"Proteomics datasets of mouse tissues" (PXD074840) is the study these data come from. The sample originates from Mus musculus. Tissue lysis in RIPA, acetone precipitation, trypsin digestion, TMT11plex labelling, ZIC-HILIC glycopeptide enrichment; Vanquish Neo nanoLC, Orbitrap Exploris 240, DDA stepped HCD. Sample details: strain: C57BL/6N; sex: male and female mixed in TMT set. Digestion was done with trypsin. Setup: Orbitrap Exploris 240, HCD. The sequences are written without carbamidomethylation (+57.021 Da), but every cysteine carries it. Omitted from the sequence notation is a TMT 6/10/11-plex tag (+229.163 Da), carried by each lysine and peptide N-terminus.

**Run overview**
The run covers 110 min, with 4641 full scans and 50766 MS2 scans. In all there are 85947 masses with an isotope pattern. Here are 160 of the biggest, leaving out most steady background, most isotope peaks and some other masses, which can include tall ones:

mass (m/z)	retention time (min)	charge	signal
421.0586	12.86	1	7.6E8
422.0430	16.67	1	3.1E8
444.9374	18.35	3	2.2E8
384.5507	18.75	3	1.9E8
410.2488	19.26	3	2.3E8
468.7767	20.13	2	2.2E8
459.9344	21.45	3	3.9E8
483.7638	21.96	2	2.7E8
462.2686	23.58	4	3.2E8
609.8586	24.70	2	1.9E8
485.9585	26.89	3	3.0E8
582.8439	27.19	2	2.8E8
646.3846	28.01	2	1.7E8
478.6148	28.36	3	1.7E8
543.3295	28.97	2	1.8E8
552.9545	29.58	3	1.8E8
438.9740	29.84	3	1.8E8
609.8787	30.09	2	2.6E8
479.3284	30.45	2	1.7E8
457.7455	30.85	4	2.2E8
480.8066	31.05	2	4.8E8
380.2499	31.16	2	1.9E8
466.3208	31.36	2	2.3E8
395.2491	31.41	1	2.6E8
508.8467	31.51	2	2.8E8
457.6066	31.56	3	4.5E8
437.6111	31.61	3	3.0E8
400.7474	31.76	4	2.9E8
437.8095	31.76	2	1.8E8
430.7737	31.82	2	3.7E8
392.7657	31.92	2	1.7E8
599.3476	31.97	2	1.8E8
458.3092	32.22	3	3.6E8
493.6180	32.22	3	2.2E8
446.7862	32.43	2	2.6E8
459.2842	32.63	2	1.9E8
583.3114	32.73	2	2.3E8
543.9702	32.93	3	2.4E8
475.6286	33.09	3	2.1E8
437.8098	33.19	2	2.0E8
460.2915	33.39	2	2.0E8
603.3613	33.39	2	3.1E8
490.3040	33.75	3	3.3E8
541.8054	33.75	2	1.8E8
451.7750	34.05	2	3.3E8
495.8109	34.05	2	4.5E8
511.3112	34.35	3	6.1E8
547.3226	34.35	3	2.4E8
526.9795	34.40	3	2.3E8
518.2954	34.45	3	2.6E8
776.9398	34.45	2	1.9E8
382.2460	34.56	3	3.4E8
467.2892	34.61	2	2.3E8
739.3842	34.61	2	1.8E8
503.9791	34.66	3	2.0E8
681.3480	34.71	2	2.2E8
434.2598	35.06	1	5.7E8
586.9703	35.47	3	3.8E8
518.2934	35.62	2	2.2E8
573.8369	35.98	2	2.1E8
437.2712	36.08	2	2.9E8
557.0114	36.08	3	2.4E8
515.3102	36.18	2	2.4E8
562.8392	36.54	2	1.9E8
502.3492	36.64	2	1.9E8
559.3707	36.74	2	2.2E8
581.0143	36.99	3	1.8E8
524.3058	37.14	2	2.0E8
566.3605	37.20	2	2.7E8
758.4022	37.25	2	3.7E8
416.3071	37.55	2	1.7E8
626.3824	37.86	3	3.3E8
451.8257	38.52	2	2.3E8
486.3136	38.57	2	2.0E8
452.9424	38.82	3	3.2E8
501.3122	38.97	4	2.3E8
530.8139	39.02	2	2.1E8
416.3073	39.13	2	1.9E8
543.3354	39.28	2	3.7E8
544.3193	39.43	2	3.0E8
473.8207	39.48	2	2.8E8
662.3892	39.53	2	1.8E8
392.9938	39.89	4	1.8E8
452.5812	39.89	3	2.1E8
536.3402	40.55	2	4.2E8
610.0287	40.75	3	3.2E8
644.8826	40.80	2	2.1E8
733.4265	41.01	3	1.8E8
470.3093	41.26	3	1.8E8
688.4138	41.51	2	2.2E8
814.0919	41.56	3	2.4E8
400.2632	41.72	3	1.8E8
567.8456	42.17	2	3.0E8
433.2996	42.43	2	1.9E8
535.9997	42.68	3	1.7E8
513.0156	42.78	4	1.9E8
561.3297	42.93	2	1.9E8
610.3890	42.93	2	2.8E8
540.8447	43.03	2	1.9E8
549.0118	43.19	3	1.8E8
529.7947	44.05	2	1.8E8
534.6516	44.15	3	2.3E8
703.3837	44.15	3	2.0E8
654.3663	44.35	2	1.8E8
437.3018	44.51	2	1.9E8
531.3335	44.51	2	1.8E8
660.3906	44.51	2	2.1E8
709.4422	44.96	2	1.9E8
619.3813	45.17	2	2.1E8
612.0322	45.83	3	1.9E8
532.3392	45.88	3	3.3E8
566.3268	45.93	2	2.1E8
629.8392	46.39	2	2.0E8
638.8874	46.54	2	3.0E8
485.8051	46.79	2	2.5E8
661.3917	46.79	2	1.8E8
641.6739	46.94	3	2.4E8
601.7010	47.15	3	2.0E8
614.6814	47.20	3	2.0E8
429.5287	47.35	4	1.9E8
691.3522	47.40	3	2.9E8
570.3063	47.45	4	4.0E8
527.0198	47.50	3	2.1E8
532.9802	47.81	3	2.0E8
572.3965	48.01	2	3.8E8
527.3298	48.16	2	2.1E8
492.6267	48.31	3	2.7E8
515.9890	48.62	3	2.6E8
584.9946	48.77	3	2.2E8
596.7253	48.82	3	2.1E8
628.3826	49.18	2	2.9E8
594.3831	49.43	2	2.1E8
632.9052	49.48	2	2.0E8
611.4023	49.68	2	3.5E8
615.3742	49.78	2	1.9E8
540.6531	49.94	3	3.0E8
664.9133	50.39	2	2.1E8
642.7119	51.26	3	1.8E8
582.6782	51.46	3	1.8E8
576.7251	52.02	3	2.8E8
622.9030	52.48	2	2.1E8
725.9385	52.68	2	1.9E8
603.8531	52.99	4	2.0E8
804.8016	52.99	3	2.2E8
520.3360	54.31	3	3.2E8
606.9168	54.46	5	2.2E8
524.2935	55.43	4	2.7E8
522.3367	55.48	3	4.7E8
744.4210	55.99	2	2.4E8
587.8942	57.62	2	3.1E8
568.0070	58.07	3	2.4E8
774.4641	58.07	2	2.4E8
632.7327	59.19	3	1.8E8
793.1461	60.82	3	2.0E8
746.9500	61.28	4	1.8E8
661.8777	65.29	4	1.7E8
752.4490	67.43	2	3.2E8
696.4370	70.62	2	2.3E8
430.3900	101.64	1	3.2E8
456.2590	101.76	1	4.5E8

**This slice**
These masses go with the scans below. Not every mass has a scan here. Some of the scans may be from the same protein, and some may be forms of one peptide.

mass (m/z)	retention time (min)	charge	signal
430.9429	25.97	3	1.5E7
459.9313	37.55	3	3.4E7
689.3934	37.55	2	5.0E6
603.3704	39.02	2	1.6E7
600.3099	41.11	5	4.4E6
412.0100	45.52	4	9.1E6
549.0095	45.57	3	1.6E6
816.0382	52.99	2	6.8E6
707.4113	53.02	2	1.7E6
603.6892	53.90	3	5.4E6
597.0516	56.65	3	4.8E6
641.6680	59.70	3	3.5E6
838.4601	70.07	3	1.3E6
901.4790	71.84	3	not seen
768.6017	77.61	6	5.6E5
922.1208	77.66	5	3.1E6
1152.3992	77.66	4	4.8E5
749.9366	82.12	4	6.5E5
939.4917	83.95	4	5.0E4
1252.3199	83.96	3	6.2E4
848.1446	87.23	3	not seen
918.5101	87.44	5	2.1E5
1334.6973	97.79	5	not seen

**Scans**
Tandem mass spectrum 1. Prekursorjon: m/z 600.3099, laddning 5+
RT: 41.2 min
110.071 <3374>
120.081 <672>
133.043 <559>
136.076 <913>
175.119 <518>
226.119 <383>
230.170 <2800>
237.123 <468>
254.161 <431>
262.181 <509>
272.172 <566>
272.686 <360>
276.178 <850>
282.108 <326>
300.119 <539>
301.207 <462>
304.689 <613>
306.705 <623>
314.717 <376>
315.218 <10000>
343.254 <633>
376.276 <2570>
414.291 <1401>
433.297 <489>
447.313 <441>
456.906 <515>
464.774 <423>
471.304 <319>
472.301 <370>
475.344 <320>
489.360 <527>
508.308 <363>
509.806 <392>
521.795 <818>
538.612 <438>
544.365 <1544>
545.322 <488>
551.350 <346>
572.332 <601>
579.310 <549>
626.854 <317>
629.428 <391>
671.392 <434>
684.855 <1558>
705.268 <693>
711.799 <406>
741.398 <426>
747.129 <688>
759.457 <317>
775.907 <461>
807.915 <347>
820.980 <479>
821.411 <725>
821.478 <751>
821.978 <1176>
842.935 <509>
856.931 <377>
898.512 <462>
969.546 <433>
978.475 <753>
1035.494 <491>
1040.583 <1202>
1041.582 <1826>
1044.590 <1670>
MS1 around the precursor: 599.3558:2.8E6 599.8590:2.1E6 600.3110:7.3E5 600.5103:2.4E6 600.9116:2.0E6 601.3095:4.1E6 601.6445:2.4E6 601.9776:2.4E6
Peptide call: IAHGFNMRPDLCAQDNPSDPRK, 99%
Annotation: 110.071: Imm-H, 120.081: Imm-F, 133.043: Imm-C(cam), 230.170: cleaved tag, 254.161: int(RP), 276.178: b3^2+, 282.108: int(PSD-18), 300.119: int(PSD), 304.689: b4^2+, 306.705: y3-17^2+, 315.218: y3^2+, 343.254: b1, 376.276: y1, 414.291: b2, 456.906: b10^3+, 464.774: y6^2+, 521.795: y7^2+, 551.350: b3, 579.310: y8^2+, 629.428: y3, 684.855: b10^2+, 741.398: b11^2+, 821.411: b12^2+, 856.931: b13^2+, 978.475: b15^2+, 1035.494: b16^2+

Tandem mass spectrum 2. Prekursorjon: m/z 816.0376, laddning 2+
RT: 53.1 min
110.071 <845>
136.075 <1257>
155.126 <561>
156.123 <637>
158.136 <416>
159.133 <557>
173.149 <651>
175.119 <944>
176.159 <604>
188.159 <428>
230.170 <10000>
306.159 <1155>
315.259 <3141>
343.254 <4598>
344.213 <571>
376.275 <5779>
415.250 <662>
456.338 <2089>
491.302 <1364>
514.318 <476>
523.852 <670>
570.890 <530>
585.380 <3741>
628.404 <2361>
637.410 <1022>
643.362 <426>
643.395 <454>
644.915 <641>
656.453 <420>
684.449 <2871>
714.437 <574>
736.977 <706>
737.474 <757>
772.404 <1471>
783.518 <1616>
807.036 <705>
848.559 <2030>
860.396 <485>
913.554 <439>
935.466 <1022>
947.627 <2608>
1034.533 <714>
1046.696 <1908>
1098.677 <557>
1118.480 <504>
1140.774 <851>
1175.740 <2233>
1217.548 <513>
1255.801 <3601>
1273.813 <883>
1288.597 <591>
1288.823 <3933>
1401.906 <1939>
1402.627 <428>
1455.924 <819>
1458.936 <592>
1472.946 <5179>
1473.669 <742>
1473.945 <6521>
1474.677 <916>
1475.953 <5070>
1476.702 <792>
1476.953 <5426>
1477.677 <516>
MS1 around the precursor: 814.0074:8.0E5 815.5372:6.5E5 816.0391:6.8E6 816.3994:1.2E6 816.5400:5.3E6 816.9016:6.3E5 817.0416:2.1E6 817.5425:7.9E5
Peptide call: ILEVVKDK, 99%
Annotation: 230.170: cleaved tag, 315.259: a1, 343.254: b1, 376.275: y1, 456.338: b2, 491.302: y2, 523.852: y5^2+, 570.890: b6^2+, 585.380: b3, 628.404: b7^2+, 644.915: y7^2+, 656.453: a4, 684.449: b4, 783.518: b5, 807.036: precursor-18^2+, 848.559: y3, 947.627: y4, 1046.696: y5, 1140.774: b6, 1175.740: y6, 1255.801: b7, 1288.823: y7

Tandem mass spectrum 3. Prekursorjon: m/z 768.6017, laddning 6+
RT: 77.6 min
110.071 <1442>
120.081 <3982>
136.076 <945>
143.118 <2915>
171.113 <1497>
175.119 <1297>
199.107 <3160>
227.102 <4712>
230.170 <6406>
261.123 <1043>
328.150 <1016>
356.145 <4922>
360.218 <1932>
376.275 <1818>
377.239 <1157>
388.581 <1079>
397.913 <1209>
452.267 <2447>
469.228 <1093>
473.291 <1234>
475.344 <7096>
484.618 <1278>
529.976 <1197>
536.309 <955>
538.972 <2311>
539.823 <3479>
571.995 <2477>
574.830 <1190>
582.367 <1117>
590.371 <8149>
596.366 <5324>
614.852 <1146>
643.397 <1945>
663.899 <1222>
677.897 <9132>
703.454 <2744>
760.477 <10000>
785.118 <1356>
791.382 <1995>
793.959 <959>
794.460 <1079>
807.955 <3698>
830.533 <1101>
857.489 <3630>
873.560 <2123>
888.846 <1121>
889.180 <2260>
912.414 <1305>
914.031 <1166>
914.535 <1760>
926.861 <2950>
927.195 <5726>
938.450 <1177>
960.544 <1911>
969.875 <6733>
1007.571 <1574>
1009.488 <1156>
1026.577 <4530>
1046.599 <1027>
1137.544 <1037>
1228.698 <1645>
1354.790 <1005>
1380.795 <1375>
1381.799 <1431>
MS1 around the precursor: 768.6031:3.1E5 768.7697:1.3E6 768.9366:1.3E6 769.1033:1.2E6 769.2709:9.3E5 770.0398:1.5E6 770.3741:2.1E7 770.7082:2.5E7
Peptide call: AGPHKEIYPYVIQELRPTLNELGISTPEELGLDKV, 99%
Annotation: 110.071: Imm-H, 136.076: Imm-Y, 143.118: int(LG-28), 171.113: int(LG), 199.107: int(PT), 227.102: int(PE), 230.170: cleaved tag, 261.123: int(YP), 328.150: int(TPE), 356.145: int(PEE), 360.218: b6^3+, 397.913: b7^3+, 452.267: b8^3+, 469.228: int(PEEL), 473.291: int(DK), 475.344: y2, 484.618: b9^3+, 538.972: b10^3+, 539.823: b6^2+, 571.995: b11^3+, 590.371: y3, 596.366: b7^2+, 614.852: y9^2+, 643.397: int(GLDK), 677.897: b8^2+, 703.454: y4, 760.477: y5, 785.118: b16^3+, 807.955: b10^2+, 857.489: b11^2+, 873.560: y6, 888.846: b19^3+, 889.180: b19^3+ isotope, 914.031: b12^2+, 914.535: b12^2+ isotope, 926.861: b20^3+, 927.195: b20^3+ isotope, 969.875: b21^3+, 1007.571: b22^3+, 1026.577: b23^3+, 1228.698: y9, 1354.790: b8

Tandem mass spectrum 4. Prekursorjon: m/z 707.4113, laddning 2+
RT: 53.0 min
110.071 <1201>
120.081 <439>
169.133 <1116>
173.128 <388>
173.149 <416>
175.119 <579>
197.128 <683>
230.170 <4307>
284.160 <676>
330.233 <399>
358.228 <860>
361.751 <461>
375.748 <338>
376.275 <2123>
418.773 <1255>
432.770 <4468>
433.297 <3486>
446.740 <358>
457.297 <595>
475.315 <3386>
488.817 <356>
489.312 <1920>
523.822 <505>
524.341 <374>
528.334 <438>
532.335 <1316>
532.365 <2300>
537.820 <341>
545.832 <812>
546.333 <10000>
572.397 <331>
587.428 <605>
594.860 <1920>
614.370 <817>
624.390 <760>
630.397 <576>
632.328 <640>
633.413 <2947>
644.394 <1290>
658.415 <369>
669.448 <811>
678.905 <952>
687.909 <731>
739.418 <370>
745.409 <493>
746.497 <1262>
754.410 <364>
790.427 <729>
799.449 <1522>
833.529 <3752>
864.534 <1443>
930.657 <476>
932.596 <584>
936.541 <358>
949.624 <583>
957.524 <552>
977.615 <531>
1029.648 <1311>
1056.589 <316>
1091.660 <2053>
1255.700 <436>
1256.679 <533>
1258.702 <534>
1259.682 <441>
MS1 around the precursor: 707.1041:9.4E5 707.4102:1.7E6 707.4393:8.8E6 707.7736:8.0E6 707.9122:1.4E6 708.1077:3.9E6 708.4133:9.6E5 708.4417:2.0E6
Peptide call: QVAFDFTK, 90%
Annotation: 120.081: Imm-F, 230.170: cleaved tag, 330.233: a1, 358.228: b1, 376.275: y1, 457.297: b2, 528.334: b3, 624.390: y3, 739.418: y4, 790.427: b5, 957.524: y6, 1056.589: y7

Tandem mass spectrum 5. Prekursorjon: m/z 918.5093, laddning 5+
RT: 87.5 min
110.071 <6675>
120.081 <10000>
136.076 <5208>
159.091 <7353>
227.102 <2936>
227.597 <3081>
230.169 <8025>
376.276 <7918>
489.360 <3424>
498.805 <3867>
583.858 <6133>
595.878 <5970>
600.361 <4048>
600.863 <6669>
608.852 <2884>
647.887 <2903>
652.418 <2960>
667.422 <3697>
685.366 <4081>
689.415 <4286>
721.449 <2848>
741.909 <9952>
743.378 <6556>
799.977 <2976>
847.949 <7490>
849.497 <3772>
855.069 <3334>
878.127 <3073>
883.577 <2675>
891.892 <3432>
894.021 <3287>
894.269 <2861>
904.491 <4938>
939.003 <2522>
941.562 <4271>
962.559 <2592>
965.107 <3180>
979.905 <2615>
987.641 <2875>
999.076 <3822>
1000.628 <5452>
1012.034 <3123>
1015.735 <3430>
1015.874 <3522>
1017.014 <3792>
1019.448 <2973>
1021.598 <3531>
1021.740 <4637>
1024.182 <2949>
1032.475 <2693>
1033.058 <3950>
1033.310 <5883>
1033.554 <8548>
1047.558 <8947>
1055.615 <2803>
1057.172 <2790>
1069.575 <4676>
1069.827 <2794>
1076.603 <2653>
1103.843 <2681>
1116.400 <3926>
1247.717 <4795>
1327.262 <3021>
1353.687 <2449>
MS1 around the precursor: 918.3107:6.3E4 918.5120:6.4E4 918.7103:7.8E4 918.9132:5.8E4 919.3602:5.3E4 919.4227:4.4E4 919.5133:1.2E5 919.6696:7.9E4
Peptide call: VAEQVGIDRGDIPDLSQAPSSLLDALEQHLASLEGKK via the M+1 peak, 90%
Annotation: 110.071: Imm-H, 230.169: cleaved tag, 376.276: y1, 595.878: y7^2+, 652.418: y8^2+, 685.366: b11^2+, 741.909: b12^2+, 847.949: b14^2+, 849.497: y11^2+, 904.491: b15^2+, 939.003: b16-18^2+, 941.562: y13^2+, 999.076: y14^2+, 1012.034: b17^2+, 1047.558: b18^2+, 1055.615: y15^2+, 1247.717: y19^2+

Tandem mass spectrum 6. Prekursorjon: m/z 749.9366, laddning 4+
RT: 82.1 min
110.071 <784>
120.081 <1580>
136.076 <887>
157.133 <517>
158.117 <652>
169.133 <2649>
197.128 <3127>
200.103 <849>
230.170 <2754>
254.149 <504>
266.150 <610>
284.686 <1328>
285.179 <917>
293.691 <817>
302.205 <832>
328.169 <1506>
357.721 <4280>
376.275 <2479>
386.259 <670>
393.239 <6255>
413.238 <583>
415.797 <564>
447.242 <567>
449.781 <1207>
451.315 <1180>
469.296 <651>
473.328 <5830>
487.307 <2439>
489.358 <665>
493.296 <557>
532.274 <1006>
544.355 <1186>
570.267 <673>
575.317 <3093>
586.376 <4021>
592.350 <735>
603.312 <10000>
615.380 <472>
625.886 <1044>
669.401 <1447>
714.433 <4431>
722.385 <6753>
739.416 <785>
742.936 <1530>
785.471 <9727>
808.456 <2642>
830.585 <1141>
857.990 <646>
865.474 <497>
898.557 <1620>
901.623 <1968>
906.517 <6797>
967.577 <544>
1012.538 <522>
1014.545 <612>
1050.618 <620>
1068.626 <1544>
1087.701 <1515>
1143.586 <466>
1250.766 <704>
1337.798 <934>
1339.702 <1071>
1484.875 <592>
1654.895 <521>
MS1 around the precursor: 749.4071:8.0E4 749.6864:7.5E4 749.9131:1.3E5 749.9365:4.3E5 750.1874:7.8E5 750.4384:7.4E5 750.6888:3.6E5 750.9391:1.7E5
Peptide call: GVTVQALSTVPVMFSYWAKPK, 99%
Annotation: 120.081: Imm-F, 136.076: Imm-Y, 169.133: int(VP-28), 197.128: int(VP), 200.103: int(QA), 230.170: cleaved tag, 328.169: int(PVM), 376.275: y1, 386.259: b2, 415.797: y3^2+, 451.315: y4^2+, 469.296: b3-18, 473.328: y2, 487.307: b3, 544.355: y5^2+, 586.376: b4, 615.380: int(WAK), 625.886: y6^2+, 669.401: y7^2+, 714.433: b5, 742.936: y8^2+, 785.471: b6, 808.456: y9^2+, 830.585: y3, 857.990: y10^2+, 898.557: b7, 901.623: y4, 906.517: y11^2+, 967.577: b8-18, 1068.626: b9-18, 1087.701: y5, 1250.766: y6, 1337.798: y7, 1484.875: y8

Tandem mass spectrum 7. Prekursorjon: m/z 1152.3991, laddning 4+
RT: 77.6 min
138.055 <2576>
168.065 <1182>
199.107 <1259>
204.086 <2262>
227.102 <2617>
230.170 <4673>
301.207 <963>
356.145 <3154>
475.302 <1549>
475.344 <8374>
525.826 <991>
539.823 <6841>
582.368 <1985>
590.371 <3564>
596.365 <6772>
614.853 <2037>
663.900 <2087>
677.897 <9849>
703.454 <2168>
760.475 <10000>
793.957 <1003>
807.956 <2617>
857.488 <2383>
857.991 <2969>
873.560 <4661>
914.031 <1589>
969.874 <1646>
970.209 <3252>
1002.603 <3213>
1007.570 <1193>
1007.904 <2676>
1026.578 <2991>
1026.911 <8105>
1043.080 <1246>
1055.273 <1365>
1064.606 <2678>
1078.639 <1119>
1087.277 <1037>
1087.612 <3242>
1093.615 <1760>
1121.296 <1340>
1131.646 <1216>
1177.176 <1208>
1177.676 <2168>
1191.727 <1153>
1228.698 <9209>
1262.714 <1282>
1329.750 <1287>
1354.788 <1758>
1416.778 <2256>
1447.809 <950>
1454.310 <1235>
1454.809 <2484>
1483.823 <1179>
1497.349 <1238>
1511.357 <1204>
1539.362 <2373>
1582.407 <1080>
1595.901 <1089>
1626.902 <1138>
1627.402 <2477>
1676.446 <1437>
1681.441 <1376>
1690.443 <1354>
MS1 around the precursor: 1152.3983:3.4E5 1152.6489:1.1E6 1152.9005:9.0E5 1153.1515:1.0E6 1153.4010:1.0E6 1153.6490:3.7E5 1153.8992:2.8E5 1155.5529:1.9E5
The same neutral mass as scan 3, in a different charge state and at about the same time. The peaks in common include that scan's b23^3+, y2, y3, y4, y5, y6, y9 and y9^2+.
Peptide call: AGPHKEIYPYVIQELRPTLNELGISTPEELGLDKV, 99%
Annotation: 199.107: int(PT), 227.102: int(PE), 230.170: cleaved tag, 301.207: b1, 356.145: int(PEE), 475.302: b5^2+, 475.344: y2, 539.823: b6^2+, 590.371: y3, 596.365: b7^2+, 614.853: y9^2+, 677.897: b8^2+, 703.454: y4, 760.475: y5, 807.956: b10^2+, 857.488: b11^2+, 857.991: b11^2+ isotope, 873.560: y6, 914.031: b12^2+, 969.874: b21^3+, 970.209: b21^3+ isotope, 1002.603: y7, 1007.570: b22^3+, 1007.904: b22^3+ isotope, 1026.578: b23^3+, 1026.911: b23^3+ isotope, 1078.639: b6, 1131.646: y8, 1177.176: b16^2+, 1177.676: b16^2+ isotope, 1191.727: b7, 1228.698: y9, 1329.750: y10, 1354.788: b8, 1416.778: y11, 1454.310: b21^2+, 1454.809: b21^2+ isotope, 1539.362: b23^2+, 1595.901: b24^2+, 1626.902: y27^2+, 1627.402: y27^2+ isotope, 1681.441: b26-17^2+

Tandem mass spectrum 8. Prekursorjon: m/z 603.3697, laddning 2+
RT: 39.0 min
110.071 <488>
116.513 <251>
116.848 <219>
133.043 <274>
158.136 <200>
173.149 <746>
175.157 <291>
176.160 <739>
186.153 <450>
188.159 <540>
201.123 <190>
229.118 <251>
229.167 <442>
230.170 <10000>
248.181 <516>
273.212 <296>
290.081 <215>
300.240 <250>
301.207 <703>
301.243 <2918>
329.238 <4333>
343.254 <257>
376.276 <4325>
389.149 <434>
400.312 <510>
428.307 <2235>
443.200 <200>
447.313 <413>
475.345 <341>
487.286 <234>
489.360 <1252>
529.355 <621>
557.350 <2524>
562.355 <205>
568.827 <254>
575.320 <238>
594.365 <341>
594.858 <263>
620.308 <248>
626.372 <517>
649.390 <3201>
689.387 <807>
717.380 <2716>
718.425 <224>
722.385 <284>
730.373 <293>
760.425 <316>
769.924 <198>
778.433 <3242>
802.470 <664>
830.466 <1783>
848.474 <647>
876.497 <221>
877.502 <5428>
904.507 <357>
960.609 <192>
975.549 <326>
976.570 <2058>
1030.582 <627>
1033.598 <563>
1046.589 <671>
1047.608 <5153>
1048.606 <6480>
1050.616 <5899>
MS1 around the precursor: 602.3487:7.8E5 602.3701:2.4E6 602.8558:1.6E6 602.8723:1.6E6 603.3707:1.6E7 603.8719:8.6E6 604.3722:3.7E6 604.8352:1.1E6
Peptide call: no confident match

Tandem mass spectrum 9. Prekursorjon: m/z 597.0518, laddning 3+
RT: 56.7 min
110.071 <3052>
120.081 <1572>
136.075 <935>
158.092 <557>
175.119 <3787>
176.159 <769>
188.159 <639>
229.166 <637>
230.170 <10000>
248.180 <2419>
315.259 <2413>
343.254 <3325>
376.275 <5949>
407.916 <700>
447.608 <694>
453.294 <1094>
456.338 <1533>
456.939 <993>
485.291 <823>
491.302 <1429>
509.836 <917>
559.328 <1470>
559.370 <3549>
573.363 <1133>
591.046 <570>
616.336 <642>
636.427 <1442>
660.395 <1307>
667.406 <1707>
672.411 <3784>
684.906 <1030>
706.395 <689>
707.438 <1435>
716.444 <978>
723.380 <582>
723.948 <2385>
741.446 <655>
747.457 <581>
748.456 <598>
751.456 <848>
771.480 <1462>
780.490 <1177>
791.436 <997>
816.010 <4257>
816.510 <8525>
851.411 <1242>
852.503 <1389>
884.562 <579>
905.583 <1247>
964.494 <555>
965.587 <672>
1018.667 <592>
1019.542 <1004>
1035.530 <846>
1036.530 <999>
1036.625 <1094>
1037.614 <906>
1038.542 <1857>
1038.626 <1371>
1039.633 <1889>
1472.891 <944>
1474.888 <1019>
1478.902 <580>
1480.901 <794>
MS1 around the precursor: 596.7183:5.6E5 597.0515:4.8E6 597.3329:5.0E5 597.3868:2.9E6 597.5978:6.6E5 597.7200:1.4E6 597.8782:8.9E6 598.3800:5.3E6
Peptide call: LLTDVIGKDK, 99%
Annotation: 230.170: cleaved tag, 315.259: a1, 343.254: b1, 376.275: y1, 453.294: y4^2+, 456.338: b2, 491.302: y2, 509.836: y5^2+, 559.370: y6^2+, 591.046: precursor-18^3+, 667.406: y8^2+, 672.411: b4, 707.438: b9^2+, 723.948: y9^2+, 771.480: b5, 884.562: b6, 905.583: y4, 1018.667: y5

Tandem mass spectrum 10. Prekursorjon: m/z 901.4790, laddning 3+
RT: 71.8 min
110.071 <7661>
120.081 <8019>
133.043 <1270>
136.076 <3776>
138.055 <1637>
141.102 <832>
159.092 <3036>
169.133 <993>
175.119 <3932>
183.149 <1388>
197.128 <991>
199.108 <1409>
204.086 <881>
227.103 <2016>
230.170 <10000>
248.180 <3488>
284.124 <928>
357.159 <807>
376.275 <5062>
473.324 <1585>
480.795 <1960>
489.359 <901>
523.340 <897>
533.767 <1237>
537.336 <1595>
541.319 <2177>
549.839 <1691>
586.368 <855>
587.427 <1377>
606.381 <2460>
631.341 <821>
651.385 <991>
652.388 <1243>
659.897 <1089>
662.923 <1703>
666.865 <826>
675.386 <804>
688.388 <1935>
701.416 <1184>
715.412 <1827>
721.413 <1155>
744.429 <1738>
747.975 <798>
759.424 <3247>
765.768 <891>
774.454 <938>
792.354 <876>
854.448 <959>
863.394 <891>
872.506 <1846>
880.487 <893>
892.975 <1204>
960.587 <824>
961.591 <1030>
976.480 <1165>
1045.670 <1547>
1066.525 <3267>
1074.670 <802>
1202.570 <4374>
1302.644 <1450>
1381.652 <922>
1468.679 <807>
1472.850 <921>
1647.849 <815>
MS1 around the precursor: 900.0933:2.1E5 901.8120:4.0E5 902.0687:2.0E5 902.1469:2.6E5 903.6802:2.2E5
Peptide call: RFVGLGTLPMQAPELAVEEMER, 90%
Annotation: 120.081: Imm-F, 175.119: y1, 230.170: cleaved tag, 357.159: int(PMQ), 480.795: b7^2+, 537.336: b8^2+, 651.385: b10^2+, 715.412: b11^2+, 792.354: y6, 863.394: y7, 960.587: b7, 976.480: y8, 1202.570: y10

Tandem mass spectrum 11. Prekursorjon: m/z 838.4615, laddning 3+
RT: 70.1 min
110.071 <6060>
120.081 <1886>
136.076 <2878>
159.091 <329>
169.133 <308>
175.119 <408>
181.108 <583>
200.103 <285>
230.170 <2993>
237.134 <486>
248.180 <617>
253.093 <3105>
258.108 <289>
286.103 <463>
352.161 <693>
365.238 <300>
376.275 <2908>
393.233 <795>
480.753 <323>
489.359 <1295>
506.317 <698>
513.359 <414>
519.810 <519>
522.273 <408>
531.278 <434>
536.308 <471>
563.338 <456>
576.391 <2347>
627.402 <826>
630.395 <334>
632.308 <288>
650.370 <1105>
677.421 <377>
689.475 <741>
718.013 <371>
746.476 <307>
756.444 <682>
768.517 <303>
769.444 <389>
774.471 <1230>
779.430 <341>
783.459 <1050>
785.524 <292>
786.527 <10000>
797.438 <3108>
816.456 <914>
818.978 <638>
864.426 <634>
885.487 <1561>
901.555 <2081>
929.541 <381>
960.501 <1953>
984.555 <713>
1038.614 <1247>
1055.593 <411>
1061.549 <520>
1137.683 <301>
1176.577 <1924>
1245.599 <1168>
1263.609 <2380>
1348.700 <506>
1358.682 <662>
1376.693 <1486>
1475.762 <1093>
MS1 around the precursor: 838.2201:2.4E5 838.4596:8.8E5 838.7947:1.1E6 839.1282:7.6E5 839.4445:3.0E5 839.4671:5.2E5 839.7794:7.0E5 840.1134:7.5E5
Peptide call: YLGSFYTDSLVHDPLSLK, 99%
Annotation: 110.071: Imm-H, 120.081: Imm-F, 136.076: Imm-Y, 230.170: cleaved tag, 237.134: int(VH), 253.093: int(HD), 352.161: int(VHD), 365.238: a1, 376.275: y1, 393.233: b1, 489.359: y2, 506.317: b2, 519.810: y7^2+, 563.338: b3, 576.391: y3, 650.370: b4, 689.475: y4, 768.517: y5-18, 769.444: a5, 779.430: b5-18, 786.527: y5, 797.438: b5, 864.426: b13^2+, 901.555: y6, 960.501: b6, 1038.614: y7, 1061.549: b7, 1137.683: y8, 1176.577: b8, 1245.599: b9-18, 1263.609: b9, 1348.700: a10, 1358.682: b10-18, 1376.693: b10, 1475.762: b11

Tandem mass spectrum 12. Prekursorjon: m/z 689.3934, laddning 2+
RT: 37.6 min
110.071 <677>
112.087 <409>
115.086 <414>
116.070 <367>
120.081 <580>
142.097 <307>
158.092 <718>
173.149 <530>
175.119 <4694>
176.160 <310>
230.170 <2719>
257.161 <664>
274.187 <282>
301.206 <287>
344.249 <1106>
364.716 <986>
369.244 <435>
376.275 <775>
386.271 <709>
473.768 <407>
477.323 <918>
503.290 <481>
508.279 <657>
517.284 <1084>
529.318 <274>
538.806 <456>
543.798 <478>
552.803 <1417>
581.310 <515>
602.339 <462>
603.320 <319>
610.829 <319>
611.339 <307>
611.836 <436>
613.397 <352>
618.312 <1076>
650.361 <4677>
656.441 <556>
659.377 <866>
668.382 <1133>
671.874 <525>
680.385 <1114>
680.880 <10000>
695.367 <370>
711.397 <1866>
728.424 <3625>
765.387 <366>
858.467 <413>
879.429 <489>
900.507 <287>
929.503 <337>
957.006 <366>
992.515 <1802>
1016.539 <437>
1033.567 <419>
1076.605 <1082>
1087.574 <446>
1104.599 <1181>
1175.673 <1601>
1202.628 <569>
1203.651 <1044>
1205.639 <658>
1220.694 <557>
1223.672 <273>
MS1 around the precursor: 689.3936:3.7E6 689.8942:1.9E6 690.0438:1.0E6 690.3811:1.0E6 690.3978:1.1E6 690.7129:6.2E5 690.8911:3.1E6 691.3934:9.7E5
Peptide call: RLNDFASAVR, 99%
Annotation: 112.087: Imm-R-17, 120.081: Imm-F, 158.092: y1-17, 175.119: y1, 230.170: cleaved tag, 257.161: y2-17, 274.187: y2, 386.271: b1, 473.768: b6^2+, 503.290: y5, 508.279: b7-18^2+, 517.284: b7^2+, 543.798: b8-18^2+, 552.803: b8^2+, 602.339: b9^2+, 613.397: b3, 650.361: y6, 680.385: precursor-18^2+, 680.880: precursor-17^2+, 711.397: b4-17, 728.424: b4, 765.387: y7, 858.467: b5-17, 879.429: y8, 929.503: b6-17, 992.515: y9, 1016.539: b7-17, 1033.567: b7, 1076.605: a8, 1087.574: b8-17, 1104.599: b8

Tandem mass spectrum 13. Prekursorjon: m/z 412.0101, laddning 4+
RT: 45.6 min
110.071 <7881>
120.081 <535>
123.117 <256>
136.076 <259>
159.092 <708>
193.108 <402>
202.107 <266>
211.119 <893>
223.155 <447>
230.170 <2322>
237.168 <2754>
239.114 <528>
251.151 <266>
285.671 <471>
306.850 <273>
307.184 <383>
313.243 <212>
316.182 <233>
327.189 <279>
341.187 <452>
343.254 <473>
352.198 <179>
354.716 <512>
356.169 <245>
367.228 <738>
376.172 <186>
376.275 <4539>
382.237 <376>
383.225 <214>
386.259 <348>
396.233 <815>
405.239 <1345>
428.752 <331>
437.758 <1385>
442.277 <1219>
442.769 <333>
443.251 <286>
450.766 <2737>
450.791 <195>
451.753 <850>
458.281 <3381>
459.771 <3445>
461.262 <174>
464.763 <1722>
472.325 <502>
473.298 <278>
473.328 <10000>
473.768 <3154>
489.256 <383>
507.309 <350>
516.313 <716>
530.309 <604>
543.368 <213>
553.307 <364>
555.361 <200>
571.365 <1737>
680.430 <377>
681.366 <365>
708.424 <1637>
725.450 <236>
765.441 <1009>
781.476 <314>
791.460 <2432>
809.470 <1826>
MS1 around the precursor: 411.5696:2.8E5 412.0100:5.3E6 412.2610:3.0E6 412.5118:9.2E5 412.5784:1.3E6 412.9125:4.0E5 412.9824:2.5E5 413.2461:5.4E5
Peptide call: IDIHTHILPK, 99%
Annotation: 110.071: Imm-H, 211.119: int(HT-28), 223.155: int(IH-28), 230.170: cleaved tag, 237.168: y2^2+, 239.114: int(HT), 251.151: int(IH), 316.182: b6^3+, 343.254: b1, 352.198: int(IHT), 354.716: b4^2+, 376.172: int(HTH), 376.275: y1, 396.233: b5-18^2+, 405.239: b5^2+, 458.281: b2, 464.763: b6-18^2+, 473.328: y2, 473.768: b6^2+, 489.256: int(IHTH), 530.309: b7^2+, 543.368: a3, 571.365: b3, 680.430: a4, 708.424: b4, 781.476: a5, 791.460: b5-18, 809.470: b5

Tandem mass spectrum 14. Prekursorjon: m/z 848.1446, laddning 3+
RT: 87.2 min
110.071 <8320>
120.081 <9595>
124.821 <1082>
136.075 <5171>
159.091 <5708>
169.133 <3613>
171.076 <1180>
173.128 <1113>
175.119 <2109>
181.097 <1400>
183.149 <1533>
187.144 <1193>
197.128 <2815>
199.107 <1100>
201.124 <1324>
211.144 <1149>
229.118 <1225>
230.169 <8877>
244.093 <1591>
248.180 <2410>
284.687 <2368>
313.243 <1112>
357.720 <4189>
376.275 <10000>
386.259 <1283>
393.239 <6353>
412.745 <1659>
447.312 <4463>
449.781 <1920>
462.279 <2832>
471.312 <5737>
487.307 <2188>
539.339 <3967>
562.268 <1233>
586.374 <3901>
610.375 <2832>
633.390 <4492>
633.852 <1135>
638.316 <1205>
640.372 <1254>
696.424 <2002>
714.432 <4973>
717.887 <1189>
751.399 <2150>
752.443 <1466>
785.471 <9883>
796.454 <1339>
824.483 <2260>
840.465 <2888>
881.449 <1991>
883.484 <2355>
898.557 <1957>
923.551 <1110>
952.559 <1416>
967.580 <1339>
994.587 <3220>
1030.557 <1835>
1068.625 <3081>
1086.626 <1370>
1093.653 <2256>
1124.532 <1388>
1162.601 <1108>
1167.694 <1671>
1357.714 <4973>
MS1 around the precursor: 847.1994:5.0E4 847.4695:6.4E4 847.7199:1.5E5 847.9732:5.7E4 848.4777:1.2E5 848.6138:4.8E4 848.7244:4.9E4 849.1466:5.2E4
Against scan 6, this peptide measures about 454.31 Da lighter. Recurring here: scan 6's b2, b3, b4, b5, b6, b7 and y1. Moved by the same mass: scan 6's y4 to 447.312 (y2 here), y5 to 633.390 (y3 here), y6 to 796.454 (y4 here), y7 to 883.484 (y5 here), y8 to 1030.557 (y6 here).
Peptide call: GVTVQALSTVPVMFSYWAK, 99%
Annotation: 120.081: Imm-F, 136.075: Imm-Y, 159.091: Imm-W, 169.133: int(VP-28), 173.128: int(VT-28), 197.128: int(VP), 201.124: int(VT), 230.169: cleaved tag, 376.275: y1, 386.259: b2, 447.312: y2, 487.307: b3, 562.268: int(PVMFS), 586.374: b4, 633.390: y3, 696.424: b5-18, 714.432: b5, 785.471: b6, 796.454: y4, 883.484: y5, 898.557: b7, 967.580: b8-18, 1030.557: y6, 1068.625: b9-18, 1086.626: b9, 1167.694: b10-18, 1357.714: y9

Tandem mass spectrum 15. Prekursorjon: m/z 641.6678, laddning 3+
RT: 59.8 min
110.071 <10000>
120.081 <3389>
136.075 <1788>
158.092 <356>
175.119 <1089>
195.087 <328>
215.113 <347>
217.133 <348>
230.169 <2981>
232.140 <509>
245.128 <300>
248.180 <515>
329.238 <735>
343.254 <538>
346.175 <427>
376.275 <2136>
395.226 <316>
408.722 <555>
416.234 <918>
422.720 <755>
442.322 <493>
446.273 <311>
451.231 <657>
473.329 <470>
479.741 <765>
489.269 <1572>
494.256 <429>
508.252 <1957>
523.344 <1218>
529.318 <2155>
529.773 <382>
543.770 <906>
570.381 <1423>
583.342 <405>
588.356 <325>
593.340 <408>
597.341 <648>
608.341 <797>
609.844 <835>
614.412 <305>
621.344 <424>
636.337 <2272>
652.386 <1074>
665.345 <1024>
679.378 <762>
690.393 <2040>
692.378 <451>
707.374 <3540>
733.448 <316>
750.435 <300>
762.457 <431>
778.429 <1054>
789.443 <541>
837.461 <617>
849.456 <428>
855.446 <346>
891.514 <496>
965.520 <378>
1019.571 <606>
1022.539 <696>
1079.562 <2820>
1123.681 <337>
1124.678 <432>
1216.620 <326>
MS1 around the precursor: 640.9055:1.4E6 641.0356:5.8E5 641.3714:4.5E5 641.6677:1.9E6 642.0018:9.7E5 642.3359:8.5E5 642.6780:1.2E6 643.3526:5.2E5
Peptide call: VCFAHGGGAFPFTIGR, 99%
Annotation: 110.071: Imm-H, 120.081: Imm-F, 158.092: y1-17, 175.119: y1, 195.087: int(HG), 215.113: y2-17, 217.133: int(FP-28), 230.169: cleaved tag, 232.140: y2, 245.128: int(FP), 329.238: b1, 346.175: int(PFT), 422.720: b5^2+, 446.273: y4, 451.231: b6^2+, 479.741: b7^2+, 489.269: b2, 508.252: b8^2+, 543.770: b9^2+, 593.340: y5, 608.341: a3, 636.337: b3, 679.378: a4, 690.393: y6, 707.374: b4, 837.461: y7, 965.520: y9, 1022.539: y10, 1079.562: y11, 1216.620: y12

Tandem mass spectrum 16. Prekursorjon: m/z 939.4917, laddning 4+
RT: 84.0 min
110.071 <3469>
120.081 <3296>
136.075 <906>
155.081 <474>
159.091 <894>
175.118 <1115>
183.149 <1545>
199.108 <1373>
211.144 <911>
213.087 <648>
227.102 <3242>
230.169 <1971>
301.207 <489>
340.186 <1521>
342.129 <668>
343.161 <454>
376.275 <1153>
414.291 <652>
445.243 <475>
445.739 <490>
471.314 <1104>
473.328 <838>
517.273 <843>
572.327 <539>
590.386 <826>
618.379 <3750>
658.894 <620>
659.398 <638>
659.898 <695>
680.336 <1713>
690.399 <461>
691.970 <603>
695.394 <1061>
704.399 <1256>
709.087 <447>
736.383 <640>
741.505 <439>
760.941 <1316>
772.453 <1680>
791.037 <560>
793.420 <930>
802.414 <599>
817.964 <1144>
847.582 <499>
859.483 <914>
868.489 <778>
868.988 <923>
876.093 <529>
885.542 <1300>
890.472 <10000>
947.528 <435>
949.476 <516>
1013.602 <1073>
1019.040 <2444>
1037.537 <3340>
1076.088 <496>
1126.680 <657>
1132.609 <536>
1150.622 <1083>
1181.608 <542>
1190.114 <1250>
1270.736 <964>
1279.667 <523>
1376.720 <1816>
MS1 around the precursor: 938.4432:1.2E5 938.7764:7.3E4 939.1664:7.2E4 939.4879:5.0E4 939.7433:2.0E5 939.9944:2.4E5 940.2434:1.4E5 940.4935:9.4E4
Peptide call: ALGFPGIQIGSHINTWDLNDPELFPIYAAAER, 99%
Annotation: 110.071: Imm-H, 120.081: Imm-F, 136.075: Imm-Y, 155.081: int(PG), 159.091: Imm-W, 175.118: y1, 183.149: int(PI-28), 199.108: int(PE-28), 211.144: int(PI), 213.087: int(DP), 227.102: int(PE), 230.169: cleaved tag, 301.207: b1, 340.186: int(PEL), 342.129: int(DPE), 343.161: int(DLN), 414.291: b2, 445.243: int(PIYA), 445.739: y8^2+, 471.314: b3, 517.273: y5, 590.386: a4, 618.379: b4, 680.336: y6, 695.394: b12-18^2+, 704.399: b12^2+, 760.941: b13^2+, 772.453: b6, 793.420: y7, 817.964: b14^2+, 859.483: b15-18^2+, 868.489: b15^2+, 868.988: b15^2+ isotope, 885.542: b7, 890.472: y8, 1013.602: b8, 1019.040: b17^2+, 1037.537: y9, 1126.680: b9, 1132.609: b19^2+, 1150.622: y10, 1181.608: b20-17^2+, 1190.114: b20^2+, 1270.736: b11, 1279.667: y11, 1376.720: y12

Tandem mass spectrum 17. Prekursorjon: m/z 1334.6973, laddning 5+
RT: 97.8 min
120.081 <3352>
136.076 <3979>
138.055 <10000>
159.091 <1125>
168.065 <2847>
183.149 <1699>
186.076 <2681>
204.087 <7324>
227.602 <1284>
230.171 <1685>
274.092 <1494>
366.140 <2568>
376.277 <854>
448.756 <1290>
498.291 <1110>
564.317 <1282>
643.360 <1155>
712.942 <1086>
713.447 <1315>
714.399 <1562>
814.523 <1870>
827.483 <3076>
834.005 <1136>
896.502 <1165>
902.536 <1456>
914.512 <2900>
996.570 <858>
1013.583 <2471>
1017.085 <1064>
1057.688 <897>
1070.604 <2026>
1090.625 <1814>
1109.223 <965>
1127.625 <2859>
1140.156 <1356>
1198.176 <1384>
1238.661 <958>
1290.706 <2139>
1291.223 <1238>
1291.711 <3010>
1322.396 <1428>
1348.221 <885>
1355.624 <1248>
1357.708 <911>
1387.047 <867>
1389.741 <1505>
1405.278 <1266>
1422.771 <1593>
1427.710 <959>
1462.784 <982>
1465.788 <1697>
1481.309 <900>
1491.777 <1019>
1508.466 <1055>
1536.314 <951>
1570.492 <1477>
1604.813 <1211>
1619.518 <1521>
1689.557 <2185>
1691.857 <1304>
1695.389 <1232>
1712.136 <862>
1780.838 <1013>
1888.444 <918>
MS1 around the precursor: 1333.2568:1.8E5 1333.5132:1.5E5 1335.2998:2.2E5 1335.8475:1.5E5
Peptide call: unknown

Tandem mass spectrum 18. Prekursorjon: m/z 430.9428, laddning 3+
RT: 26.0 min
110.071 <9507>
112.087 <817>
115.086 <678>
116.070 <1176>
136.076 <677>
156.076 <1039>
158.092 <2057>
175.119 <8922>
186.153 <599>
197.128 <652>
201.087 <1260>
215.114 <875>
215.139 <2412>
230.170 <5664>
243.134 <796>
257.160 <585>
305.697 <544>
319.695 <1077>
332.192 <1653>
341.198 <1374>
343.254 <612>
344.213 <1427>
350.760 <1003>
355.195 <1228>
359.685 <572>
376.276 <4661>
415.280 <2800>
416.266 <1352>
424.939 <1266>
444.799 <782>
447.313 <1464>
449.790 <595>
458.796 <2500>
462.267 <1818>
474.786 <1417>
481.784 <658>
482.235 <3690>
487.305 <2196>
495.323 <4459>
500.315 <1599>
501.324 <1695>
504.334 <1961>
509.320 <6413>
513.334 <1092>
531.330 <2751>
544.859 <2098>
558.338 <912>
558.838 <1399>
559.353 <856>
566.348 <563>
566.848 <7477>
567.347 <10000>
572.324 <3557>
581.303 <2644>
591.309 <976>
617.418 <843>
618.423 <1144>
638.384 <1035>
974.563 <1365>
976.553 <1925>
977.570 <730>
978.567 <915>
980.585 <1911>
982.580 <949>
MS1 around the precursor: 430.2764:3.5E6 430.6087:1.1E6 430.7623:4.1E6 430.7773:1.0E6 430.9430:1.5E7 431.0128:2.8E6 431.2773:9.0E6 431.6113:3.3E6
Peptide call: LKESTVR, 99%
Annotation: 112.087: Imm-R-17, 158.092: y1-17, 175.119: y1, 230.170: cleaved tag, 257.160: y2-17, 343.254: b1, 350.760: b2^2+, 415.280: b3^2+, 424.939: precursor-18^3+, 449.790: b4-18^2+, 458.796: b4^2+, 462.267: y4, 474.786: y6^2+, 500.315: b5-18^2+, 509.320: b5^2+, 591.309: y5

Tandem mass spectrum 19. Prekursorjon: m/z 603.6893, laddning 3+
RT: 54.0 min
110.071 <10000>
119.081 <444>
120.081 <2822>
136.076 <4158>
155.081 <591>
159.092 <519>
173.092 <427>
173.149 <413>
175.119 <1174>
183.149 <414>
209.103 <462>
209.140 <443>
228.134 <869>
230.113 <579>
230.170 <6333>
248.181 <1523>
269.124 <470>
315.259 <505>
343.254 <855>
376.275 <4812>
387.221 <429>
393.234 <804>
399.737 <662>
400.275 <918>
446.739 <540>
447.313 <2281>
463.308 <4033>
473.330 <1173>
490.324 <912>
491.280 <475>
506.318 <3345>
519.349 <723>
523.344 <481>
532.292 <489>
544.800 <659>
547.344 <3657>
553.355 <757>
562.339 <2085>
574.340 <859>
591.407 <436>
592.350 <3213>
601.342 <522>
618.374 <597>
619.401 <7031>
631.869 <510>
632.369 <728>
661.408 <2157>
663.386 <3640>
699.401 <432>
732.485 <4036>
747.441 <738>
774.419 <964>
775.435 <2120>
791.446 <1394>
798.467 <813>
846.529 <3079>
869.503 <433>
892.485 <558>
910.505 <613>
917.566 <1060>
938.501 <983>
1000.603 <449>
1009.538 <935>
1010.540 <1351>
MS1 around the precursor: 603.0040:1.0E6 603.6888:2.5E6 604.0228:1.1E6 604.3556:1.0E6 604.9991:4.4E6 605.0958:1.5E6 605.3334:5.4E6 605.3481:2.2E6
Peptide call: YLILNATQAESK, 99%
Annotation: 136.076: Imm-Y, 155.081: int(AT-18), 173.092: int(AT), 228.134: int(LN), 230.113: int(TQ), 230.170: cleaved tag, 376.275: y1, 387.221: y5-18^2+, 393.234: b1, 463.308: y2, 506.318: b2, 574.340: y3-18, 591.407: a3, 592.350: y3, 619.401: b3, 663.386: y4, 732.485: b4, 774.419: y5-17, 791.446: y5, 846.529: b5, 892.485: y6, 917.566: b6, 1000.603: b7-18

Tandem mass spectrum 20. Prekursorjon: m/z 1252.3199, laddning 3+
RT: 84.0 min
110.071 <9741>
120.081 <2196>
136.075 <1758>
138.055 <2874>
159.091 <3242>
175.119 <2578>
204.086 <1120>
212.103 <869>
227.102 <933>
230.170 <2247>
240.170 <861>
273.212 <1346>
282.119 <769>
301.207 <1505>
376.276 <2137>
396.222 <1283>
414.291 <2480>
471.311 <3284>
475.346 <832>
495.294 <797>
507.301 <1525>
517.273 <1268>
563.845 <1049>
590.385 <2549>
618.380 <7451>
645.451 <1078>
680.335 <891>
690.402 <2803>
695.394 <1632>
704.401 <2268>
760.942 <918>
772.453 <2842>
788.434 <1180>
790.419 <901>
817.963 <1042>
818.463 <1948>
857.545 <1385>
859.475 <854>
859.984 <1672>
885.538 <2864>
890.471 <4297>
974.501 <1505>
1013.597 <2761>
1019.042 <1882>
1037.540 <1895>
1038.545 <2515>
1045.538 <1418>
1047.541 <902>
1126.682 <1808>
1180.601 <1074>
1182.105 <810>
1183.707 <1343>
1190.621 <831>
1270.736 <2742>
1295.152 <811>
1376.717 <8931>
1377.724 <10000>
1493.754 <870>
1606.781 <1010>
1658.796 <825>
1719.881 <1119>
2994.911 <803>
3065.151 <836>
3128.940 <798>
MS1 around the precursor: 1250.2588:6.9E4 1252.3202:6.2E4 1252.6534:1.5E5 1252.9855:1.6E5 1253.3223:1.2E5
Same neutral mass as scan 16, at another charge and at about the same time. Recurring here: that scan's b14^2+, b17^2+, y1, y5, y6, y8, y9 and y12.
Peptide call: ALGFPGIQIGSHINTWDLNDPELFPIYAAAER, 99%
Annotation: 110.071: Imm-H, 120.081: Imm-F, 136.075: Imm-Y, 159.091: Imm-W, 175.119: y1, 227.102: int(PE), 230.170: cleaved tag, 273.212: a1, 282.119: int(GSH), 301.207: b1, 396.222: int(PGIQ), 414.291: b2, 471.311: b3, 517.273: y5, 590.385: a4, 618.380: b4, 680.335: y6, 695.394: b12-18^2+, 704.401: b12^2+, 760.942: b13^2+, 772.453: b6, 817.963: b14^2+, 818.463: b14^2+ isotope, 857.545: a7, 859.475: b15-18^2+, 859.984: b15-18^2+ isotope, 885.538: b7, 890.471: y8, 1013.597: b8, 1019.042: b17^2+, 1037.540: y9, 1126.682: b9, 1183.707: b10, 1270.736: b11, 1376.717: y12, 1377.724: y12 isotope

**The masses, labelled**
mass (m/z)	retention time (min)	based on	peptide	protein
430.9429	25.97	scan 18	LKESTVR	Snx3
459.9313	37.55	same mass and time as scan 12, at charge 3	RLNDFASAVR	Cox5a
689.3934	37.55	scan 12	RLNDFASAVR	Cox5a
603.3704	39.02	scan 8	unlabelled	-
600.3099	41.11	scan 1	IAHGFNMRPDLCAQDNPSDPRK	Acmsd
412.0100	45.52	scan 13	IDIHTHILPK	Acmsd
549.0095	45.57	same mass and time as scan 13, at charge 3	IDIHTHILPK	Acmsd
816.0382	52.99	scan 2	ILEVVKDK	Cox5a
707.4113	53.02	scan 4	QVAFDFTK	Picalm
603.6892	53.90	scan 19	YLILNATQAESK	Ywhab
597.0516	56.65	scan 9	LLTDVIGKDK	Acmsd
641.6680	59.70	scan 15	VCFAHGGGAFPFTIGR	Acmsd
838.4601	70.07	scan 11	YLGSFYTDSLVHDPLSLK	Acmsd
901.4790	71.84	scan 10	RFVGLGTLPMQAPELAVEEMER	Acmsd
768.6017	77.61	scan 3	AGPHKEIYPYVIQELRPTLNELGISTPEELGLDKV	Cox5a
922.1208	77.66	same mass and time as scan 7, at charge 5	AGPHKEIYPYVIQELRPTLNELGISTPEELGLDKV	Cox5a
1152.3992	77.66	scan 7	AGPHKEIYPYVIQELRPTLNELGISTPEELGLDKV	Cox5a
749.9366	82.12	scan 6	GVTVQALSTVPVMFSYWAKPK	Acmsd
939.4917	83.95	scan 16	ALGFPGIQIGSHINTWDLNDPELFPIYAAAER	Acmsd
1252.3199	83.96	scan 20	ALGFPGIQIGSHINTWDLNDPELFPIYAAAER	Acmsd
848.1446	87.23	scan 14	GVTVQALSTVPVMFSYWAK	Acmsd
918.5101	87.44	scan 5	VAEQVGIDRGDIPDLSQAPSSLLDALEQHLASLEGKK via the M+1 peak	Picalm
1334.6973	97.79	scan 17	unlabelled	-

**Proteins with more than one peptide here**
- Scans 1, 6, 9, 10, 11, 13, 14, 15, 16 and 20: 9 peptides of 2-amino-3-carboxymuconate-6-semialdehyde decarboxylase (Acmsd, Q8R519). These scans cover residues 3-12, 67-87, 110-131, 135-166 and 220-285 of its 336 residues.
- Scans 2, 3, 7 and 12: 3 peptides of Cytochrome c oxidase subunit 5A, mitochondrial (Cox5a, P12787). These scans cover residues 94-146 of its 146 residues.
- Scans 4 and 5: 2 peptides of Phosphatidylinositol-binding clathrin assembly protein (Picalm, Q7M6Y3). These scans cover residues 140-147 and 253-289 of its 660 residues.